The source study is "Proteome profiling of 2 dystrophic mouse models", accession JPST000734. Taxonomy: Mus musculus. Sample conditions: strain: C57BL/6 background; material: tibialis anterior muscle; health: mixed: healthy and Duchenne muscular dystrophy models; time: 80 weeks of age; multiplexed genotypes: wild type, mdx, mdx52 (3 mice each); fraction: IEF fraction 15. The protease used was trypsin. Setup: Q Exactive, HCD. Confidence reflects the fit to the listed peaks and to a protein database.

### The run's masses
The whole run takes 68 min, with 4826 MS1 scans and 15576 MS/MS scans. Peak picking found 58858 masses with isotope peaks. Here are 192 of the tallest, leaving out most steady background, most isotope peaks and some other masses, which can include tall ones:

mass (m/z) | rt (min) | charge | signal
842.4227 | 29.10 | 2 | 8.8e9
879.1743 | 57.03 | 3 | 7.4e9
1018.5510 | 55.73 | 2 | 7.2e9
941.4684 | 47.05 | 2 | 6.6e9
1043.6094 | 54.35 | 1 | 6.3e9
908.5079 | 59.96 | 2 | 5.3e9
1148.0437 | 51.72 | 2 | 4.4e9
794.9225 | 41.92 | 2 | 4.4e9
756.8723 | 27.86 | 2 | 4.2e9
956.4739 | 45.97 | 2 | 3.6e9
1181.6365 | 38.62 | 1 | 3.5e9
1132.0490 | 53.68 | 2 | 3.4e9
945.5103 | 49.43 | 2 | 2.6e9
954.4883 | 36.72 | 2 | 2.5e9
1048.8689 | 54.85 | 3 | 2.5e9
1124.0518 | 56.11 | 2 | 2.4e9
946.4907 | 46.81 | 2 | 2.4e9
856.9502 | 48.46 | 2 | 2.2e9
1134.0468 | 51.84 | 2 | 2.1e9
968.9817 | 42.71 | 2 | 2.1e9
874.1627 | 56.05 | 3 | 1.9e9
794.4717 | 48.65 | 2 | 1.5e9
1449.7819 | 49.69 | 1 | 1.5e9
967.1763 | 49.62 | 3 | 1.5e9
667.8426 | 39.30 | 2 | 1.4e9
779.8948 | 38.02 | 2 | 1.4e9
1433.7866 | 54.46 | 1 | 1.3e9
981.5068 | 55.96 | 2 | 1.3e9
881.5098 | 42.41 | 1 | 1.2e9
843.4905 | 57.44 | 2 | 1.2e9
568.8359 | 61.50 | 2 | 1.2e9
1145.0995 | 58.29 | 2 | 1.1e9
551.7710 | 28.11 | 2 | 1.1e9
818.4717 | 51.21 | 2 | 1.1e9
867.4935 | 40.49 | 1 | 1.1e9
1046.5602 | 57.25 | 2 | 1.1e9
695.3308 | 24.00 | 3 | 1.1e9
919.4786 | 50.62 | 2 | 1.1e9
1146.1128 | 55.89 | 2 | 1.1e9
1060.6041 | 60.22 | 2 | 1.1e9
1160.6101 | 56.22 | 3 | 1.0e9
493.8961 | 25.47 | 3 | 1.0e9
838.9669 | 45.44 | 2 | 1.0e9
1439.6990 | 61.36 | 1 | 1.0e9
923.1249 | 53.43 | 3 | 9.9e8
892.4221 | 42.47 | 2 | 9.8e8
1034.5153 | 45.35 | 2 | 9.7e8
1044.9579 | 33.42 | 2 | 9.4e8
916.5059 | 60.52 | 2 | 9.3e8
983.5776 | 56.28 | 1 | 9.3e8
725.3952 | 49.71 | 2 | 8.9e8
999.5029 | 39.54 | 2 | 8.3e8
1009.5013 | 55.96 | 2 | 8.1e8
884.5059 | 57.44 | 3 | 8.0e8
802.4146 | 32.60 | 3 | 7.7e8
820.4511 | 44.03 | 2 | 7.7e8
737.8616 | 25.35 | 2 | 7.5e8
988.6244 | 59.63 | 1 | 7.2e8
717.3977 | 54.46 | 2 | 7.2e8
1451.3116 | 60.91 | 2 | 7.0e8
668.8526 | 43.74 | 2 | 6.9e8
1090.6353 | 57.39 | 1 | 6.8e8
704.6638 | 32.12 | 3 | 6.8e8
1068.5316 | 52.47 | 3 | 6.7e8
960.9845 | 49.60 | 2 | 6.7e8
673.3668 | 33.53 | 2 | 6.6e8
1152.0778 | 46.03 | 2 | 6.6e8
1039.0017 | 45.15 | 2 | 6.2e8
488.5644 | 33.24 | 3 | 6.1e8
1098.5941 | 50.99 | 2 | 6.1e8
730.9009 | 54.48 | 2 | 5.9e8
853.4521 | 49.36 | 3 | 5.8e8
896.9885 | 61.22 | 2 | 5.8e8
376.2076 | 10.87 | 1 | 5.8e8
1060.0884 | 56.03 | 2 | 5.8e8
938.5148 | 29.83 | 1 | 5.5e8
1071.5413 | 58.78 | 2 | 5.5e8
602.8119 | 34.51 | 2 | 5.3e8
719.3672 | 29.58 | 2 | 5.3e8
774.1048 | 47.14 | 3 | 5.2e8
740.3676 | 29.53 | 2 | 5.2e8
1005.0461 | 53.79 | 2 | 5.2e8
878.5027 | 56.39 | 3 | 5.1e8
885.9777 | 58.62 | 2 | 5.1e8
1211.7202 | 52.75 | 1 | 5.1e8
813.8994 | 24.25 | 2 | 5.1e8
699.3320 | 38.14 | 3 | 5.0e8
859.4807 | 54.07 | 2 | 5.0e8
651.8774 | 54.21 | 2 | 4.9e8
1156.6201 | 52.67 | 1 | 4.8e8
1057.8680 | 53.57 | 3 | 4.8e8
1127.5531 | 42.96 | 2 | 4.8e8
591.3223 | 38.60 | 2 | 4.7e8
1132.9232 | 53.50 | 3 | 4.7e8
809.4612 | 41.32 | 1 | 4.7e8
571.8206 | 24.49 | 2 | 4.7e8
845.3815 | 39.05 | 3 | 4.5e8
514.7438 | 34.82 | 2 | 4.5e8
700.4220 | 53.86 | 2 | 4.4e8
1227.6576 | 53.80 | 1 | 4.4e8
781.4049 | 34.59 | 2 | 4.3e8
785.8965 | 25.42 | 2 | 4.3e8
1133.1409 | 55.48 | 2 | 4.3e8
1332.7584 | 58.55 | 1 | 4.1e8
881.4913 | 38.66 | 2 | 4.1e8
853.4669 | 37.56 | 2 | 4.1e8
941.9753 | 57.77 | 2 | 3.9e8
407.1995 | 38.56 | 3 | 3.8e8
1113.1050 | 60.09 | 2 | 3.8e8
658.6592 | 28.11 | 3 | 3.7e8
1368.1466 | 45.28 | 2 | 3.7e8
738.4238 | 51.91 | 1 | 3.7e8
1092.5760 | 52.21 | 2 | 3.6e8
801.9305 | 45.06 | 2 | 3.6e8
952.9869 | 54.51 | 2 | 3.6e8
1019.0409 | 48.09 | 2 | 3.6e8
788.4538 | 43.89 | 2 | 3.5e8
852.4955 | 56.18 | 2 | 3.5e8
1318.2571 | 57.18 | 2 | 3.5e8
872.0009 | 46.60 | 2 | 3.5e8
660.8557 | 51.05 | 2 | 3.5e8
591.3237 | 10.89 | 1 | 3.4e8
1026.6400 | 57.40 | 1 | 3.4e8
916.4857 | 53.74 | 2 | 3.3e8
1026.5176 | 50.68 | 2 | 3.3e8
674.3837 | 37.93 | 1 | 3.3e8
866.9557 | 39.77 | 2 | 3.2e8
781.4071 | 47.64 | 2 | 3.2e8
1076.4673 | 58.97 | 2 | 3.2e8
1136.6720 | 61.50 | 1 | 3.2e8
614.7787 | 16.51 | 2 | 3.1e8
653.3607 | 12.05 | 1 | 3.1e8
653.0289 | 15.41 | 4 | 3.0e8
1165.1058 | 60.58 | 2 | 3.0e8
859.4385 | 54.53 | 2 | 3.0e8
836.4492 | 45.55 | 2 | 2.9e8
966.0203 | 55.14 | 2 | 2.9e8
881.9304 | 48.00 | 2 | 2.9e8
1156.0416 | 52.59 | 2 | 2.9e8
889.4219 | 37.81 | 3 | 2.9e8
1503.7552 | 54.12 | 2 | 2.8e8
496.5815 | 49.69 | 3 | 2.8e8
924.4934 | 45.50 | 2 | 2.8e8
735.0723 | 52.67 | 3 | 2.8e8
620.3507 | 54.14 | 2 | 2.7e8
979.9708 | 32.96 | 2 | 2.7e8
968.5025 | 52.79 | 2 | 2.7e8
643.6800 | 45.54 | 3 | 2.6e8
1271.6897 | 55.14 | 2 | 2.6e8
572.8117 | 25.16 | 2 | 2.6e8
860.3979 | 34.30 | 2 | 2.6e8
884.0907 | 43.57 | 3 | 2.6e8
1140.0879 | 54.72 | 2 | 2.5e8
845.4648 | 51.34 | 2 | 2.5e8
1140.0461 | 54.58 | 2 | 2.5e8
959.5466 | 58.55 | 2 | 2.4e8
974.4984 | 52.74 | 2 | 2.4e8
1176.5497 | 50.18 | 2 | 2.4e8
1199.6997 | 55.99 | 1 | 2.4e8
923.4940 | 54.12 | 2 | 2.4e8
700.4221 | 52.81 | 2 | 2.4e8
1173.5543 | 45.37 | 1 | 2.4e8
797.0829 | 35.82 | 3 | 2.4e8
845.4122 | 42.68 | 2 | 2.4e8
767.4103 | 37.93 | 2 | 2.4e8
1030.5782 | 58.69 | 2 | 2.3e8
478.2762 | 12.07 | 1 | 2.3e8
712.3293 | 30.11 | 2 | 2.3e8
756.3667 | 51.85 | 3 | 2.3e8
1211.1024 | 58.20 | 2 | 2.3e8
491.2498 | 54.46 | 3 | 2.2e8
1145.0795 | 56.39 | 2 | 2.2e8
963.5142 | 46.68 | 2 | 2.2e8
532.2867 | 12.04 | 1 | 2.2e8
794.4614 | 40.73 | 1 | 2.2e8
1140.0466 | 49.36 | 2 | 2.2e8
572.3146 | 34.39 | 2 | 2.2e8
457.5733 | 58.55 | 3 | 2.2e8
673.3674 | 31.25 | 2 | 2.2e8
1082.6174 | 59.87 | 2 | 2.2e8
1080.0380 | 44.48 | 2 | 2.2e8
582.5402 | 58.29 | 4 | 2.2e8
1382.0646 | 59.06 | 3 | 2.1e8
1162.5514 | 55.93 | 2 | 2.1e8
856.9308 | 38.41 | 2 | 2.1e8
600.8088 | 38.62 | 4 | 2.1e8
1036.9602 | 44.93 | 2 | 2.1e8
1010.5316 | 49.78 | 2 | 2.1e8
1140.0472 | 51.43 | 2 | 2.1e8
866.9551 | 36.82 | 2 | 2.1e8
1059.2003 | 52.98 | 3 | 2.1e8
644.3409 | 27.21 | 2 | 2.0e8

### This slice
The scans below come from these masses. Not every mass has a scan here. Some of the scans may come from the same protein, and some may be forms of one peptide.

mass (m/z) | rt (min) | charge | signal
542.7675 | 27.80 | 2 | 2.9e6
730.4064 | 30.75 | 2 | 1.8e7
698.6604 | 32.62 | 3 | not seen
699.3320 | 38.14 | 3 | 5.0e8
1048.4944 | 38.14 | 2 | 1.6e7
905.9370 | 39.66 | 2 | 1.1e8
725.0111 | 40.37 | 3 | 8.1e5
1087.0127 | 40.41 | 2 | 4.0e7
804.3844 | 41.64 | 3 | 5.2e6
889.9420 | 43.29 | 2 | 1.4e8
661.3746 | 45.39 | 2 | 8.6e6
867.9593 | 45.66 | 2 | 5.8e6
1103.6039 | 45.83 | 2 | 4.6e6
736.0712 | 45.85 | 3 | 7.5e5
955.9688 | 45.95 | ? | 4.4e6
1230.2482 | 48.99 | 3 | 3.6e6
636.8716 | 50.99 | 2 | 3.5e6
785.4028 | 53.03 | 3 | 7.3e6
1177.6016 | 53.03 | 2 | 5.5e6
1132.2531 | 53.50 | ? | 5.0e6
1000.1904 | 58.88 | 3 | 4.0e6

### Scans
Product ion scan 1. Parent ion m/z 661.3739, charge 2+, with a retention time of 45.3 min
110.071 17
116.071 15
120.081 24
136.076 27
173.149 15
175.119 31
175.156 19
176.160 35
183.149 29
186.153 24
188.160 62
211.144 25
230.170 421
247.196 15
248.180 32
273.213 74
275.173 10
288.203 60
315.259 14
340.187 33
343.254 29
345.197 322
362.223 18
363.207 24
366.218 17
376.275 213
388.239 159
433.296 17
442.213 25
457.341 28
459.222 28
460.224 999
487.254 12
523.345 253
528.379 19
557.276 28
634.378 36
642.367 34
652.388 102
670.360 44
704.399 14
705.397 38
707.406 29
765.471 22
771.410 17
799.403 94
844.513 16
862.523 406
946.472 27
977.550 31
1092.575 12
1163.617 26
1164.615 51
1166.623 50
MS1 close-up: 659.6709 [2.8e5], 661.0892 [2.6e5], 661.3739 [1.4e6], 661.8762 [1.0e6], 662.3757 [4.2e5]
Proposed sequence: [+229.1629]-DDPLEFK[+229.1629]
Confidence in the match: 0.99
From: Integrin alpha-V (Itgav, P43406)
Identified fragments: imm F = 120.081 | PL-CO internal = 183.149 | PL internal = 211.144 | cleaved tag = 230.170 | PLE internal = 340.187 | b1 = 345.197 | y1 = 376.275 | b2-H2O = 442.213 | b2 = 460.224 | PLEF internal = 487.254 | y2 = 523.345 | b3 = 557.276 | y3-H2O = 634.378 | a4 = 642.367 | y3 = 652.388 | b4 = 670.360 | y4 = 765.471 | a5 = 771.410 | b5 = 799.403 | y5-H2O = 844.513 | y5 = 862.523 | b6 = 946.472 | y6 = 977.550

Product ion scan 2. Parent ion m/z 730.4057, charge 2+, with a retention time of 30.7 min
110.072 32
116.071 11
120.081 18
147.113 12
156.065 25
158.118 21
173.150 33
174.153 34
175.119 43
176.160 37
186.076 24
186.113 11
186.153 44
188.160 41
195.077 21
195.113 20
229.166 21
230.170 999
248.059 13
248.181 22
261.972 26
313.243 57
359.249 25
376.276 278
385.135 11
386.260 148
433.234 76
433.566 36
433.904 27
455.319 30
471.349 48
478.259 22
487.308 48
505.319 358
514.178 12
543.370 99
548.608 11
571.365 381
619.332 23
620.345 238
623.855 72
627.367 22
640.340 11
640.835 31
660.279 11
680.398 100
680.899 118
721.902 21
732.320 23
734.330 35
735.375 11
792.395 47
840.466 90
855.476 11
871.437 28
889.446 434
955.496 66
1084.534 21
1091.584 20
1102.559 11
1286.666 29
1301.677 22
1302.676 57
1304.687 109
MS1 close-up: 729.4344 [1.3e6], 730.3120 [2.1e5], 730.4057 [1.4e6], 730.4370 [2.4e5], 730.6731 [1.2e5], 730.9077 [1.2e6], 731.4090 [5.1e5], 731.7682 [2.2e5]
Proposed sequence: [+229.1629]-IK[+100.0160]PGDDEK[+229.1629]
Confidence in the match: 0.90
From: Titin (Ttn, A2ASS6)
Identified fragments: cleaved tag = 230.170 | y1-NH3 = 359.249 | y1 = 376.276 | PGDD internal = 385.135 | y2-H2O = 487.308 | y2 = 505.319 | PGDDE internal = 514.178 | a2 = 543.370 | b2 = 571.365 | y3 = 620.345 | y4 = 735.375 | y5 = 792.395 | b5 = 840.466 | y6-H2O = 871.437 | y6 = 889.446 | b6 = 955.496 | b7 = 1084.534

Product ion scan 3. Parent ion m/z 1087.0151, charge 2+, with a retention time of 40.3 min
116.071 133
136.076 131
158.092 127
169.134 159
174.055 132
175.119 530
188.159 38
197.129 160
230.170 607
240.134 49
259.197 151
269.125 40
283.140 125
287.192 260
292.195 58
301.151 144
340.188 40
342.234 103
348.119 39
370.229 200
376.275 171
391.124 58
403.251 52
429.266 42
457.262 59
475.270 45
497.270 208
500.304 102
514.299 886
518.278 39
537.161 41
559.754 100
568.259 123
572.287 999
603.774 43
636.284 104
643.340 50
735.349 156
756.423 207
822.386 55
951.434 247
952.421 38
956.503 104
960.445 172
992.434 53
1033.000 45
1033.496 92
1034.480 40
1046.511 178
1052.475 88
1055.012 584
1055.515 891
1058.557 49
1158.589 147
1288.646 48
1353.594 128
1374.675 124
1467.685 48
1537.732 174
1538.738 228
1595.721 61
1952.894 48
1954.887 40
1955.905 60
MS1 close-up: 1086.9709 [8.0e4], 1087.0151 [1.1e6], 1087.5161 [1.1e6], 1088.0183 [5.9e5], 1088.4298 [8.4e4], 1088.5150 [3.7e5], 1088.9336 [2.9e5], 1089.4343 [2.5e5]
Proposed sequence: [+229.1629]-GM[+15.9949]SDYSETTAEIEPVE[+14.0157]R
Confidence in the match: 0.90
From: Titin (Ttn, A2ASS6)
Identified fragments: imm Y = 136.076 | y1-NH3 = 158.092 | y1 = 175.119 | cleaved tag = 230.170 | a1 = 259.197 | b1 = 287.192 | y2-NH3 = 301.151 | IEP internal = 340.188 | b2-CH4SO = 370.229 | b3-CH4SO = 457.262 | y4-NH3 = 497.270 | y4 = 514.299 | b4-CH4SO = 572.287 | b4 = 636.284 | y5 = 643.340 | b5-CH4SO = 735.349 | y6 = 756.423 | b6-CH4SO = 822.386 | y8 = 956.503 | b8-CH4SO = 1052.475 | precursor-CH4SO++ = 1055.012 | precursor-CH4SO++ isotope = 1055.515 | y10 = 1158.589 | b11-CH4SO = 1353.594 | y12 = 1374.675 | y13 = 1537.732 | y13 isotope = 1538.738 | b13-CH4SO = 1595.721

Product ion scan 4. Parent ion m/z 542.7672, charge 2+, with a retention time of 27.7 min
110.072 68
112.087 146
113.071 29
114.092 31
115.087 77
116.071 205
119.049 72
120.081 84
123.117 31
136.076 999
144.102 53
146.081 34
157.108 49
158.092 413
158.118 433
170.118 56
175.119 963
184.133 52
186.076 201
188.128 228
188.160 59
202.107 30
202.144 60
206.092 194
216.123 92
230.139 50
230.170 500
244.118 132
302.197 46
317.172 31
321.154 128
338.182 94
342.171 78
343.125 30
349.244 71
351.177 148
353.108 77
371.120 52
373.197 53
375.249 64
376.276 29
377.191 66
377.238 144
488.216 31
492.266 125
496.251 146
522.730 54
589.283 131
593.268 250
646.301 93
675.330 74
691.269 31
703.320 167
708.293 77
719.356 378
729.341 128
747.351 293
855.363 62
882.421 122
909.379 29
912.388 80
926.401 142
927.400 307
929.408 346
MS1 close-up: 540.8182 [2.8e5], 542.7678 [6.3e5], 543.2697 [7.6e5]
Proposed sequence: [+229.1629]-FDD[-18.0106]GTYR
Confidence in the match: 0.90
From: Titin (Ttn, A2ASS6)
Identified fragments: imm R-NH3 = 112.087 | imm F = 120.081 | imm Y = 136.076 | y1-H2O = 157.108 | y1-NH3 = 158.092 | y1 = 175.119 | cleaved tag = 230.170 | y2-NH3 = 321.154 | y2 = 338.182 | a1 = 349.244 | DD[-18.0106]GT internal = 371.120 | b1 = 377.238 | b2 = 492.266 | y4 = 496.251 | b3 = 589.283 | y5 = 593.268 | b4 = 646.301 | y6-NH3 = 691.269 | y6 = 708.293 | a5 = 719.356 | b5-H2O = 729.341 | b5 = 747.351

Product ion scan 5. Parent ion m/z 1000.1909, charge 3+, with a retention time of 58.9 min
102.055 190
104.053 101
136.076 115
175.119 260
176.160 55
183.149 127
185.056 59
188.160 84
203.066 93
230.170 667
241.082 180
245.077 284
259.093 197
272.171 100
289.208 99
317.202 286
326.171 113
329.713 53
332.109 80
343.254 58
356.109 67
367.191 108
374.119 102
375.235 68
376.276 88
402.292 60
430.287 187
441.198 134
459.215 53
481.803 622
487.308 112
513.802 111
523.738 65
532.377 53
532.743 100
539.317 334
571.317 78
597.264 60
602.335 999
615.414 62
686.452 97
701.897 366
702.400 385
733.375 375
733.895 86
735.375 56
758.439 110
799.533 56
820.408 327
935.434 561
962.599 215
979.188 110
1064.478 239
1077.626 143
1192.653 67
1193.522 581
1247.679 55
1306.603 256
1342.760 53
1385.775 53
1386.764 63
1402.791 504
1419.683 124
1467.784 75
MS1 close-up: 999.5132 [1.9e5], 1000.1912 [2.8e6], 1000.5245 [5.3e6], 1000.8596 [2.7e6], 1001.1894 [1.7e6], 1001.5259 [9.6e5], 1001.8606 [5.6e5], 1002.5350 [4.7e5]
Proposed sequence: [+229.1629]-SLGDMSDEELLLPIDDYLAM[+15.9949]K[+229.1629]R
Confidence in the match: 0.99
From: Titin (Ttn, A2ASS6)
Identified fragments: imm E = 102.055 | imm M = 104.053 | imm Y = 136.076 | y1 = 175.119 | SD-H2O internal = 185.056 | SD internal = 203.066 | cleaved tag = 230.170 | EE-H2O internal = 241.082 | DE internal = 245.077 | EE internal = 259.093 | a1 = 289.208 | b1 = 317.202 | PID internal = 326.171 | SDE internal = 332.109 | DEE-H2O internal = 356.109 | DEE internal = 374.119 | a2 = 402.292 | b2 = 430.287 | PIDD internal = 441.198 | y6-CH4SO++ = 481.803 | b3 = 487.308 | y6++ = 513.802 | y2 = 532.377 | y7-CH4SO++ = 539.317 | y7++ = 571.317 | b4 = 602.335 | y3-CH4SO = 615.414 | y4-CH4SO = 686.452 | y10-CH4SO++ = 701.897 | y10-CH4SO++ isotope = 702.400 | b5 = 733.375 | y10++ = 733.895 | y5-CH4SO = 799.533 | b6 = 820.408 | b7 = 935.434 | y6-CH4SO = 962.599 | b8 = 1064.478 | y7-CH4SO = 1077.626 | y8-CH4SO = 1192.653 | b9 = 1193.522 | b10 = 1306.603 | y10-CH4SO = 1402.791 | b11 = 1419.683

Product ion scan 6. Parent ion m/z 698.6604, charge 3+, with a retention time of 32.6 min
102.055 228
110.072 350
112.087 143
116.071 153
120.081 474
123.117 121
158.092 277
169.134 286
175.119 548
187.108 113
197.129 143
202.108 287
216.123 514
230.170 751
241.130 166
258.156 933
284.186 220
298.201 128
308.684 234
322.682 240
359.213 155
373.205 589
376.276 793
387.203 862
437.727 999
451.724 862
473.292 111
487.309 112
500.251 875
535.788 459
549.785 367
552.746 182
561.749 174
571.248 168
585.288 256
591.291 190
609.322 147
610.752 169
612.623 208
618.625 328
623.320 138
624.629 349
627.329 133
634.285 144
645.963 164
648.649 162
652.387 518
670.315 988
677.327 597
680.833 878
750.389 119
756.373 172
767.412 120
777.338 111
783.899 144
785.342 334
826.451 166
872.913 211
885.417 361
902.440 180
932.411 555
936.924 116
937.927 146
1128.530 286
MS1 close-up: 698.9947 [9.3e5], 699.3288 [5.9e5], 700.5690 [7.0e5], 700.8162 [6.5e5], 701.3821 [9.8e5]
Proposed sequence: [+229.1629]-EREEEPVFDVD[-18.0106]SEM[+15.9949]R
Confidence in the match: 0.60
Other contenders: [+229.1629]-EREEEPVFDVDS[-18.0106]EM[+15.9949]R - 0.20; [+229.1629]-EREEEPVFDVDSE[-18.0106]M[+15.9949]R - 0.10
These differ only in where the modification sits.
From: Titin (Ttn, A2ASS6)
Identified fragments for the first candidate: imm E = 102.055 | imm R-NH3 = 112.087 | imm F = 120.081 | y1-NH3 = 158.092 | y1 = 175.119 | cleaved tag = 230.170 | y2-CH4SO = 258.156 | b3++ = 322.682 | b1 = 359.213 | b4++ = 387.203 | b5++ = 451.724 | b6++ = 500.251 | b7++ = 549.785 | y5-CH4SO = 571.248 | b8++ = 623.320 | b3-NH3 = 627.329 | y6-CH4SO = 670.315 | precursor-CH4SO+++ = 677.327 | b9++ = 680.833 | b4-NH3 = 756.373 | y7-CH4SO = 785.342 | b5-NH3 = 885.417 | b5 = 902.440 | y8-CH4SO = 932.411 | y10-CH4SO = 1128.530

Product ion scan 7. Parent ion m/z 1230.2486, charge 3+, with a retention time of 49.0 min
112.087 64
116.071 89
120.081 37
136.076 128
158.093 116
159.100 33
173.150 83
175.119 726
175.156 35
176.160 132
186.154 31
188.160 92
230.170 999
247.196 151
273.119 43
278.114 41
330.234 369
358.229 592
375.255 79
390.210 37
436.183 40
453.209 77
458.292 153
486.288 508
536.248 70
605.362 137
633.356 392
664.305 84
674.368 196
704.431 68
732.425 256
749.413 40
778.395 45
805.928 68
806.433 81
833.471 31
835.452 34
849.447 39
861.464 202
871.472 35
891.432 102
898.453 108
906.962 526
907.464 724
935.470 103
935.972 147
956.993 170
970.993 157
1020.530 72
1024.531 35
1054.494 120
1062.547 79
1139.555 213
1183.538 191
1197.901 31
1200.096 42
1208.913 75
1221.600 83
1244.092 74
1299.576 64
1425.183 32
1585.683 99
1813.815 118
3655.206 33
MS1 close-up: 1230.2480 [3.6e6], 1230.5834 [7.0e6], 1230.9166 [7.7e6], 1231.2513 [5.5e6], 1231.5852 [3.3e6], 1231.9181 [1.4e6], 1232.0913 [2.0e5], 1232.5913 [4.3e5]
Proposed sequence: [+229.1629]-QQFVEYDK[+229.1629]NSDGAVTWDEYNIQM[+15.9949]YDR
Confidence in the match: 0.99
From: Reticulocalbin-2 (Rcn2, Q8BP92)
Identified fragments: imm R-NH3 = 112.087 | imm F = 120.081 | imm Y = 136.076 | y1-NH3 = 158.093 | y1 = 175.119 | cleaved tag = 230.170 | y2-NH3 = 273.119 | YN internal = 278.114 | a1 = 330.234 | b1 = 358.229 | y3-NH3 = 436.183 | y3 = 453.209 | a2 = 458.292 | b2 = 486.288 | y4-CH4SO = 536.248 | a3 = 605.362 | b3 = 633.356 | y5-CH4SO = 664.305 | DK[+229.1629]NS internal = 674.368 | a4 = 704.431 | b4 = 732.425 | b9++ = 805.928 | b9++ isotope = 806.433 | a5 = 833.471 | b10++ = 849.447 | b5 = 861.464 | y7-CH4SO = 891.432 | b11-NH3++ = 898.453 | b11++ = 906.962 | b11++ isotope = 907.464 | b12++ = 935.470 | b12++ isotope = 935.972 | b13++ = 970.993 | b14++ = 1020.530 | b6 = 1024.531 | y8-CH4SO = 1054.494 | b7 = 1139.555 | y9-CH4SO = 1183.538 | precursor-CH4SO+++ = 1208.913 | b17++ = 1221.600 | y12-CH4SO = 1585.683

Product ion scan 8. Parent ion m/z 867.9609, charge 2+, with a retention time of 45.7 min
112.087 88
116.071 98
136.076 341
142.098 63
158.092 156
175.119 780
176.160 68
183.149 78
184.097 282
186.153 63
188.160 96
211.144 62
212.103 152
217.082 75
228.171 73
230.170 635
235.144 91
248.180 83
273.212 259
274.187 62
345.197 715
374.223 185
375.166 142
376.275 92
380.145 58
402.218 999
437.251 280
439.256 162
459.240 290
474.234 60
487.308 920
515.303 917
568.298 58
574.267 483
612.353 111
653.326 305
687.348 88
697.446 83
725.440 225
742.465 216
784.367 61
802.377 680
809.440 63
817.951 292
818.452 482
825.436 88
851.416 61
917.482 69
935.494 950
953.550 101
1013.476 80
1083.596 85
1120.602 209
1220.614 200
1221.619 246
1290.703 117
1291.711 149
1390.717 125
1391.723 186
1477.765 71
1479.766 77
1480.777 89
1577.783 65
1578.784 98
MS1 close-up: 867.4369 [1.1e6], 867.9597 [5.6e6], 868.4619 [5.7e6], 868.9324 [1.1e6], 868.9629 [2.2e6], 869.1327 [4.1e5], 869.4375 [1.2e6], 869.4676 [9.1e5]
Proposed sequence: [+229.1629]-DGLPLK[+100.0160]ESEYVR
Confidence in the match: 0.90
From: Titin (Ttn, A2ASS6)
Identified fragments: imm R-NH3 = 112.087 | imm Y = 136.076 | y1-NH3 = 158.092 | y1 = 175.119 | LP-CO internal = 183.149 | LP internal = 211.144 | ES internal = 217.082 | cleaved tag = 230.170 | y2 = 274.187 | b1 = 345.197 | a2 = 374.223 | SEY internal = 380.145 | b2 = 402.218 | y3 = 437.251 | PLK[+100.0160] internal = 439.256 | a3 = 487.308 | b3 = 515.303 | PLK[+100.0160]E internal = 568.298 | b4 = 612.353 | y5 = 653.326 | y11-NH3++ = 687.348 | a5 = 697.446 | b5 = 725.440 | PLK[+100.0160]ESE internal = 784.367 | b6 = 953.550 | y9 = 1220.614 | y9 isotope = 1221.619 | y11 = 1390.717 | y11 isotope = 1391.723

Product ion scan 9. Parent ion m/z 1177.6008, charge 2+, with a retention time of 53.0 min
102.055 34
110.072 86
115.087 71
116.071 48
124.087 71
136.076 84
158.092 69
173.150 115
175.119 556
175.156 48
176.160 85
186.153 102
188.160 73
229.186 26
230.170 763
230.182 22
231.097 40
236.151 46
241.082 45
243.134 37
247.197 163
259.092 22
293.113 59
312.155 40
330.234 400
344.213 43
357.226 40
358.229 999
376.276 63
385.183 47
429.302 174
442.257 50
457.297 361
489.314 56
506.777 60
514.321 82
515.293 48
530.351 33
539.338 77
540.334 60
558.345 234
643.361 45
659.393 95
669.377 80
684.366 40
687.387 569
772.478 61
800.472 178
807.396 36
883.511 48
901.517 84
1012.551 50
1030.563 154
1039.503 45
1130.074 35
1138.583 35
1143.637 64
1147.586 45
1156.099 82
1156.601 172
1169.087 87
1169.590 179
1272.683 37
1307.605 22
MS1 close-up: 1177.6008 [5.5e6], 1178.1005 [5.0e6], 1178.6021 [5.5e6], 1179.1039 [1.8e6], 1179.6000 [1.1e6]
Proposed sequence: [+229.1629]-QVTEITEIEEEYEISR[+0.9840]R
Confidence in the match: 0.55
From: Titin (Ttn, A2ASS6), if the peptide is right
Identified fragments: imm E = 102.055 | imm Y = 136.076 | y1-NH3 = 158.092 | y1 = 175.119 | cleaved tag = 230.170 | TE internal = 231.097 | EE-H2O internal = 241.082 | EI internal = 243.134 | EE internal = 259.092 | EY internal = 293.113 | a1 = 330.234 | b1 = 358.229 | a2 = 429.302 | b2 = 457.297 | y4-NH3 = 515.293 | a3 = 530.351 | b3-H2O = 540.334 | b3 = 558.345 | a4 = 659.393 | b4-H2O = 669.377 | b4 = 687.387 | a5 = 772.478 | b5 = 800.472 | y6-NH3 = 807.396 | b6-H2O = 883.511 | b6 = 901.517 | b7-H2O = 1012.551 | b7 = 1030.563 | b8 = 1143.637 | precursor-NH3++ = 1169.087 | precursor-NH3++ isotope = 1169.590 | b9 = 1272.683 | y10-NH3 = 1307.605

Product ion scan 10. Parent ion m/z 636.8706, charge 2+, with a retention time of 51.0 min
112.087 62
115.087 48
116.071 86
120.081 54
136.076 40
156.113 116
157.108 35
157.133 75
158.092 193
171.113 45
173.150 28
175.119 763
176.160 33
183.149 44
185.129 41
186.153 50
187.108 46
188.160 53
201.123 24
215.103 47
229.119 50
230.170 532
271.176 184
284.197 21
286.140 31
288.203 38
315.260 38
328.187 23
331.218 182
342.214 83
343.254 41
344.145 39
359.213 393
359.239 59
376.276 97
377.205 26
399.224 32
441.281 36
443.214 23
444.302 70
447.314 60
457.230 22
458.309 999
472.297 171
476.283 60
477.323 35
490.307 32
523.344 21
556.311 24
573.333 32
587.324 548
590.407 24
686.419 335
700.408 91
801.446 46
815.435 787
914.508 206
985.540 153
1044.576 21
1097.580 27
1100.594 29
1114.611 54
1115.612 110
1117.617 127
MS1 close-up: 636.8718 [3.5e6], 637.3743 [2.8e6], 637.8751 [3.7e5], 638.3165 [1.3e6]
Proposed sequence: [+229.1629]-EIDLDVALR
Confidence in the match: 0.99
From: Titin (Ttn, A2ASS6)
Identified fragments: imm R-NH3 = 112.087 | y1-H2O = 157.108 | AL-CO internal = 157.133 | y1-NH3 = 158.092 | VA internal = 171.113 | y1 = 175.119 | AL internal = 185.129 | DV-CO internal = 187.108 | ID-CO internal = 201.123 | DV internal = 215.103 | ID internal = 229.119 | cleaved tag = 230.170 | y2-NH3 = 271.176 | VAL internal = 284.197 | DVA internal = 286.140 | y2 = 288.203 | LDV internal = 328.187 | a1 = 331.218 | y3-NH3 = 342.214 | DLD internal = 344.145 | b1 = 359.213 | y3 = 359.239 | LDVA internal = 399.224 | y4-NH3 = 441.281 | DLDV internal = 443.214 | a2 = 444.302 | IDLD internal = 457.230 | y4 = 458.309 | b2 = 472.297 | y5-NH3 = 556.311 | y5 = 573.333 | b3 = 587.324 | y6 = 686.419 | b4 = 700.408 | y7 = 801.446 | b5 = 815.435 | b6 = 914.508 | b7 = 985.540

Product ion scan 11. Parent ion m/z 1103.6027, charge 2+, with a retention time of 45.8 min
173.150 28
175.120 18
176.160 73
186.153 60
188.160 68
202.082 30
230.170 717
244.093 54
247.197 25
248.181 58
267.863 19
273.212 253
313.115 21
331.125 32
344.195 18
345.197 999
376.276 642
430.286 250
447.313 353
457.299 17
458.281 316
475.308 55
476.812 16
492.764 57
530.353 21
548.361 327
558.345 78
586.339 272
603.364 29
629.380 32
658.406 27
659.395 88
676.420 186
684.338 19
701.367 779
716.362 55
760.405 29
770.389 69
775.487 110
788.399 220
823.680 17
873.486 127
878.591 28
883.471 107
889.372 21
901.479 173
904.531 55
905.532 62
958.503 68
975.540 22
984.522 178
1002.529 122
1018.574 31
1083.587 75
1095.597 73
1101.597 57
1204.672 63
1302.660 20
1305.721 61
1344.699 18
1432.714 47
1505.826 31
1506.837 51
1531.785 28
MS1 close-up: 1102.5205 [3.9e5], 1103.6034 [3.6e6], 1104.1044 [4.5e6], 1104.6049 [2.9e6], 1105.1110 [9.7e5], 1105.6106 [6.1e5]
Proposed sequence: [+229.1629]-DIQDSLTVSNEVQTAK[+229.1629]
Confidence in the match: 0.99
From: F-actin-capping protein subunit alpha-2 (Capza2, P47754)
Identified fragments: SN internal = 202.082 | cleaved tag = 230.170 | QD internal = 244.093 | QDS-H2O internal = 313.115 | QDS internal = 331.125 | b1 = 345.197 | y1 = 376.276 | a2 = 430.286 | y2 = 447.313 | b2 = 458.281 | y3-H2O = 530.353 | y3 = 548.361 | a3 = 558.345 | b3 = 586.339 | y4-H2O = 658.406 | y4-NH3 = 659.395 | y4 = 676.420 | b4-NH3 = 684.338 | b4 = 701.367 | a5 = 760.405 | b5-H2O = 770.389 | y5 = 775.487 | b5 = 788.399 | a6 = 873.486 | b6-H2O = 883.471 | b6 = 901.479 | y6 = 904.531 | y6 isotope = 905.532 | b7-H2O = 984.522 | b7 = 1002.529 | y7 = 1018.574 | b8-H2O = 1083.587 | b8 = 1101.597 | y9 = 1204.672 | y10 = 1305.721 | y12 = 1505.826 | y12 isotope = 1506.837

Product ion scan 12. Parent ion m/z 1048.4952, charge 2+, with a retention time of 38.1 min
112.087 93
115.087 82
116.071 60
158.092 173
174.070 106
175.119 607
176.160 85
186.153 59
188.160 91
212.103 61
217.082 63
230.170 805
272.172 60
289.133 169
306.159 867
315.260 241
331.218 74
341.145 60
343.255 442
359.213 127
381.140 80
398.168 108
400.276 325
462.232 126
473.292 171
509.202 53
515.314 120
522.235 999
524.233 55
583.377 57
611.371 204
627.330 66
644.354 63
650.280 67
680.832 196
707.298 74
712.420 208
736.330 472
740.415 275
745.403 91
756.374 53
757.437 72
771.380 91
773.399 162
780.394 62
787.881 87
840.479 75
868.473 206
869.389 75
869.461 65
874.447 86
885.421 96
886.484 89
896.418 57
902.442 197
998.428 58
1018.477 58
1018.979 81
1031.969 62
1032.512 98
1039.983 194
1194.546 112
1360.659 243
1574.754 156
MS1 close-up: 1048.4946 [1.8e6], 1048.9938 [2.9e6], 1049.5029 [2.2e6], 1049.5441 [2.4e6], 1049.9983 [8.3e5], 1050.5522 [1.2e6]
Proposed sequence: [+229.1629]-EREEEPVFDVDSEMR
Confidence in the match: 0.99
From: Titin (Ttn, A2ASS6)
Identified fragments: imm R-NH3 = 112.087 | y1-NH3 = 158.092 | y1 = 175.119 | SE internal = 217.082 | cleaved tag = 230.170 | y2-NH3 = 289.133 | y2 = 306.159 | a1 = 331.218 | b1 = 359.213 | b2 = 515.314 | y4 = 522.235 | b3-NH3 = 627.330 | b3 = 644.354 | b9++ = 680.832 | y6 = 736.330 | a4 = 745.403 | b4-NH3 = 756.374 | b4 = 773.399 | b11++ = 787.881 | y14++ = 869.389 | a5 = 874.447 | b5-NH3 = 885.421 | b5 = 902.442 | y8 = 998.428 | precursor-NH3++ = 1039.983 | y10 = 1194.546 | b9 = 1360.659 | b11 = 1574.754

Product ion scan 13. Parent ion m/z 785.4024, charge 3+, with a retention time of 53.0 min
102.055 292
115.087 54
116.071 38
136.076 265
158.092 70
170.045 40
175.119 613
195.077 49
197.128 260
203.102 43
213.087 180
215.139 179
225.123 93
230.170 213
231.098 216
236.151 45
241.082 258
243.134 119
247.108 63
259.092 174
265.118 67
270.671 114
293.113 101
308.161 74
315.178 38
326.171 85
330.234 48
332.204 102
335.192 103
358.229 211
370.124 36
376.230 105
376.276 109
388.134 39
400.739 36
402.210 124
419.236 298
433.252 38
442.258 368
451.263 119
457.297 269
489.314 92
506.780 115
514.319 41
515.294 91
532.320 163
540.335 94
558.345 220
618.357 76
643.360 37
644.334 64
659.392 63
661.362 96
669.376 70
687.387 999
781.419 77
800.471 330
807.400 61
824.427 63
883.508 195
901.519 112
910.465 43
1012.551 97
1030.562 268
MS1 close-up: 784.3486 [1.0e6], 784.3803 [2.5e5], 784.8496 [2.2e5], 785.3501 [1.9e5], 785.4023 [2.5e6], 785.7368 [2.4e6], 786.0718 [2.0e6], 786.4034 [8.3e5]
Proposed sequence: [+229.1629]-QVTEITEIEEEYEISR[+0.9840]R
Confidence in the match: 0.90
From: Titin (Ttn, A2ASS6)
Identified fragments: imm E = 102.055 | imm Y = 136.076 | y1-NH3 = 158.092 | y1 = 175.119 | IT-H2O internal = 197.128 | TE-CO internal = 203.102 | TE-H2O internal = 213.087 | IT internal = 215.139 | EI-H2O internal = 225.123 | cleaved tag = 230.170 | TE internal = 231.098 | EE-H2O internal = 241.082 | EI internal = 243.134 | EE internal = 259.092 | EY-CO internal = 265.118 | EY internal = 293.113 | y2-NH3 = 315.178 | a1 = 330.234 | y2 = 332.204 | b1 = 358.229 | EEE-H2O internal = 370.124 | EEE internal = 388.134 | y3-NH3 = 402.210 | y3 = 419.236 | b2 = 457.297 | y4-NH3 = 515.294 | y4 = 532.320 | b3-H2O = 540.335 | b3 = 558.345 | y5-NH3 = 644.334 | a4 = 659.392 | y5 = 661.362 | b4-H2O = 669.376 | b4 = 687.387 | b5 = 800.471 | y6-NH3 = 807.400 | y6 = 824.427 | b6-H2O = 883.508 | b6 = 901.519 | b7-H2O = 1012.551 | b7 = 1030.562

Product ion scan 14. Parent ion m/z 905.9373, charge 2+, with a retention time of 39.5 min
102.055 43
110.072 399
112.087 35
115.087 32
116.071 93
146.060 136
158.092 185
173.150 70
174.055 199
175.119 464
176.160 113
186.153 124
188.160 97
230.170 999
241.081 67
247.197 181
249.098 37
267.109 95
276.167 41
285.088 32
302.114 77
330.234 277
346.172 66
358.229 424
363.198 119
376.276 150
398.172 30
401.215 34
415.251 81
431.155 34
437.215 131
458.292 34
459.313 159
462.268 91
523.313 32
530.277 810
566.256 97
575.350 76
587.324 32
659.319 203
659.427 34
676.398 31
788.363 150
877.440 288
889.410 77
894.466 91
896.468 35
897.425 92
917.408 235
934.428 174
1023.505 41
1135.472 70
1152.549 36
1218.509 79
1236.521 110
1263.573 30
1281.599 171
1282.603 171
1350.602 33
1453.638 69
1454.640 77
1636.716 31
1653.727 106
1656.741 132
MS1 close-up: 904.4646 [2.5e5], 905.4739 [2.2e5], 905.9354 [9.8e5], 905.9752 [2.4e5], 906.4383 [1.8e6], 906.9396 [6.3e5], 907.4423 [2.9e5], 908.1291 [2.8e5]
Proposed sequence: [+229.1629]-QGDEEEW[+31.9898]TIVSTR
Confidence in the match: 0.90
From: Titin (Ttn, A2ASS6)
Identified fragments: imm E = 102.055 | imm R-NH3 = 112.087 | y1-NH3 = 158.092 | y1 = 175.119 | cleaved tag = 230.170 | y2 = 276.167 | a1 = 330.234 | y3-NH3 = 346.172 | b1 = 358.229 | y3 = 363.198 | b2 = 415.251 | y4 = 462.268 | b3 = 530.277 | y5 = 575.350 | b4 = 659.319 | y6 = 676.398 | b5 = 788.363 | y7-NH3 = 877.440 | a6 = 889.410 | y7 = 894.466 | precursor-NH3++ = 897.425 | b6 = 917.408 | y8 = 1023.505 | b7 = 1135.472 | y9 = 1152.549 | b8-H2O = 1218.509 | b8 = 1236.521 | y10-H2O = 1263.573 | y10 = 1281.599 | y10 isotope = 1282.603 | y12 = 1453.638 | y12 isotope = 1454.640

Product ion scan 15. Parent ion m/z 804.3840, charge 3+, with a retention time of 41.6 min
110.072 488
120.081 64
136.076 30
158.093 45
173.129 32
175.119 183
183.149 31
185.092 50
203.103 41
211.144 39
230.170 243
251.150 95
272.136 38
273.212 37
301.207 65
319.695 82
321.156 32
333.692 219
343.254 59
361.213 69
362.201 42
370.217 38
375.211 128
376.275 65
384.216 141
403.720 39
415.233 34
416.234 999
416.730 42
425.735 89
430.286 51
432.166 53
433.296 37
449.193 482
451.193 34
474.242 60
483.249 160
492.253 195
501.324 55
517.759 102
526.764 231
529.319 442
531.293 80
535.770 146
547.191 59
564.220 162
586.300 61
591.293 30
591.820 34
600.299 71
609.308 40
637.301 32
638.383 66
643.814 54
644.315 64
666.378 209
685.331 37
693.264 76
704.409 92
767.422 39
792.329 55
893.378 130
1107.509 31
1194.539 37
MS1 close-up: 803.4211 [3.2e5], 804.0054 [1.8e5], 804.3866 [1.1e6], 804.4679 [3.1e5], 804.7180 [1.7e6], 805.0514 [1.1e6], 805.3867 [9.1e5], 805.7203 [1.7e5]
Proposed sequence: [+229.1629]-ADIHTTDSFSTLTVEN[+0.9840]C[+57.0215]NR
Confidence in the match: 0.98
From: Titin (Ttn, A2ASS6)
Identified fragments: imm H = 110.072 | imm F = 120.081 | y1-NH3 = 158.093 | y1 = 175.119 | TT-H2O internal = 185.092 | TT internal = 203.103 | cleaved tag = 230.170 | IH internal = 251.150 | y2-NH3 = 272.136 | a1 = 273.212 | b1 = 301.207 | b4++ = 333.692 | b5-H2O++ = 375.211 | b5++ = 384.216 | b2 = 416.234 | b6-H2O++ = 425.735 | y3-NH3 = 432.166 | y3 = 449.193 | b7-H2O++ = 483.249 | b7++ = 492.253 | a3 = 501.324 | b8-H2O++ = 526.764 | b3 = 529.319 | b8++ = 535.770 | y4-NH3 = 547.191 | y4 = 564.220 | b9-H2O++ = 600.299 | b9++ = 609.308 | a4 = 638.383 | b10-H2O++ = 643.814 | b10-H2O++ isotope = 644.315 | b4 = 666.378 | y5 = 693.264 | b5 = 767.422 | y6 = 792.329 | y7 = 893.378 | y9 = 1107.509 | y10 = 1194.539

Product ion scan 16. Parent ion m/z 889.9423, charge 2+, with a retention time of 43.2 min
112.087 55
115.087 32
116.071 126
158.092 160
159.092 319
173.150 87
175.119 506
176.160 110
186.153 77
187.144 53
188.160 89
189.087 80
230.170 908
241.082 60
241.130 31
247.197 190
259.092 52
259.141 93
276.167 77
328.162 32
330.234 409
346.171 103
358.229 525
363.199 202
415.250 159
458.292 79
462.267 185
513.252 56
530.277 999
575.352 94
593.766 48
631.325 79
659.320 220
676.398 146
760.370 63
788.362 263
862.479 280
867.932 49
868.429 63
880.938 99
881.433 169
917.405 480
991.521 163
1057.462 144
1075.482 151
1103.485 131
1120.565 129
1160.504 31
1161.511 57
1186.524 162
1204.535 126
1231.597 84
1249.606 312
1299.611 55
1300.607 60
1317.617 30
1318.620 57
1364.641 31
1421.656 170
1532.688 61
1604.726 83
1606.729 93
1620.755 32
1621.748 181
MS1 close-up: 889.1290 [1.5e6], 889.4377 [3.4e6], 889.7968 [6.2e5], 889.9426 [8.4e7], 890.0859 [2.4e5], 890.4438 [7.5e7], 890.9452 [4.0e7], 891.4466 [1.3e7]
Against scan 14, the neutral mass is about 31.99 Da lighter. Recurring here: scan 14's b5, b6, y1, y2, y3, y4, y5 and y6. Moved by the same mass: scan 14's b7 to 1103.485, b8 to 1204.535, y7 to 862.479, y8 to 991.521, y9 to 1120.565.
Proposed sequence: [+229.1629]-QGDEEEWTIVSTR
Confidence in the match: 0.99
From: Titin (Ttn, A2ASS6)
Identified fragments: imm R-NH3 = 112.087 | y1-NH3 = 158.092 | imm W = 159.092 | y1 = 175.119 | ST internal = 189.087 | cleaved tag = 230.170 | EE-H2O internal = 241.082 | EE internal = 259.092 | y2-NH3 = 259.141 | y2 = 276.167 | a1 = 330.234 | y3-NH3 = 346.171 | b1 = 358.229 | y3 = 363.199 | b2 = 415.250 | y4 = 462.267 | b3-NH3 = 513.252 | b3 = 530.277 | y5 = 575.352 | a4 = 631.325 | b4 = 659.320 | y6 = 676.398 | a5 = 760.370 | b5 = 788.362 | y7 = 862.479 | precursor-H2O++ = 880.938 | precursor-NH3++ = 881.433 | b6 = 917.405 | y8 = 991.521 | b7 = 1103.485 | y9 = 1120.565 | b8-H2O = 1186.524 | b8 = 1204.535 | y10-H2O = 1231.597 | y10 = 1249.606 | b9-H2O = 1299.611 | b9-H2O isotope = 1300.607 | b9 = 1317.617 | y11 = 1364.641 | y12 = 1421.656

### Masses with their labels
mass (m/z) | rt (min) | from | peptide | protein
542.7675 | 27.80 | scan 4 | [+229.1629]-FDD[-18.0106]GTYR | Ttn
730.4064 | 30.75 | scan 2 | [+229.1629]-IK[+100.0160]PGDDEK[+229.1629] | Ttn
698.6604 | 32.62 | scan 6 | [+229.1629]-EREEEPVFDVD[-18.0106]SEM[+15.9949]R (site uncertain) | Ttn
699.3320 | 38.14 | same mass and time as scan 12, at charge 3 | [+229.1629]-EREEEPVFDVDSEMR | Ttn
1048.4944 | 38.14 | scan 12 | [+229.1629]-EREEEPVFDVDSEMR | Ttn
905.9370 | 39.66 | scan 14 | [+229.1629]-QGDEEEW[+31.9898]TIVSTR | Ttn
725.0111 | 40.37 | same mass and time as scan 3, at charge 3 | [+229.1629]-GM[+15.9949]SDYSETTAEIEPVE[+14.0157]R | Ttn
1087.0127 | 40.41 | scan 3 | [+229.1629]-GM[+15.9949]SDYSETTAEIEPVE[+14.0157]R | Ttn
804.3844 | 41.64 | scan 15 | [+229.1629]-ADIHTTDSFSTLTVEN[+0.9840]C[+57.0215]NR | Ttn
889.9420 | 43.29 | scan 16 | [+229.1629]-QGDEEEWTIVSTR | Ttn
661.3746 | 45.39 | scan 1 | [+229.1629]-DDPLEFK[+229.1629] | Itgav
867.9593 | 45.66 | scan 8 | [+229.1629]-DGLPLK[+100.0160]ESEYVR | Ttn
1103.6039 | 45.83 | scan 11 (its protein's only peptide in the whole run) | [+229.1629]-DIQDSLTVSNEVQTAK[+229.1629] | Capza2 (rests on one peptide)
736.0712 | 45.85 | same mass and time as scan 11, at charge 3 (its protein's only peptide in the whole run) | [+229.1629]-DIQDSLTVSNEVQTAK[+229.1629] | Capza2 (rests on one peptide)
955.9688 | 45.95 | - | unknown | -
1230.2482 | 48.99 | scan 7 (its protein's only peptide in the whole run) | [+229.1629]-QQFVEYDK[+229.1629]NSDGAVTWDEYNIQM[+15.9949]YDR | Rcn2 (rests on one peptide)
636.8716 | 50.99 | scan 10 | [+229.1629]-EIDLDVALR | Ttn
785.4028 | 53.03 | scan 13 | [+229.1629]-QVTEITEIEEEYEISR[+0.9840]R | Ttn
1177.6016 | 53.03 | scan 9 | [+229.1629]-QVTEITEIEEEYEISR[+0.9840]R (uncertain) | Ttn, if the peptide is right
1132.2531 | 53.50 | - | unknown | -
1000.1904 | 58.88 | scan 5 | [+229.1629]-SLGDMSDEELLLPIDDYLAM[+15.9949]K[+229.1629]R | Ttn

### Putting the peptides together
- Scans 2, 3, 4, 5, 6, 8, 10, 12, 13, 14, 15 and 16: 10 peptides of Titin (Ttn, A2ASS6). These scans cover residues 27968-27982, 28996-29008, 29059-29067, 29389-29400, 30191-30209, 31213-31229, 33423-33429, 33518-33525, 33875-33896 and 34029-34045 of its 35213 residues. Scan 9 may belong here too.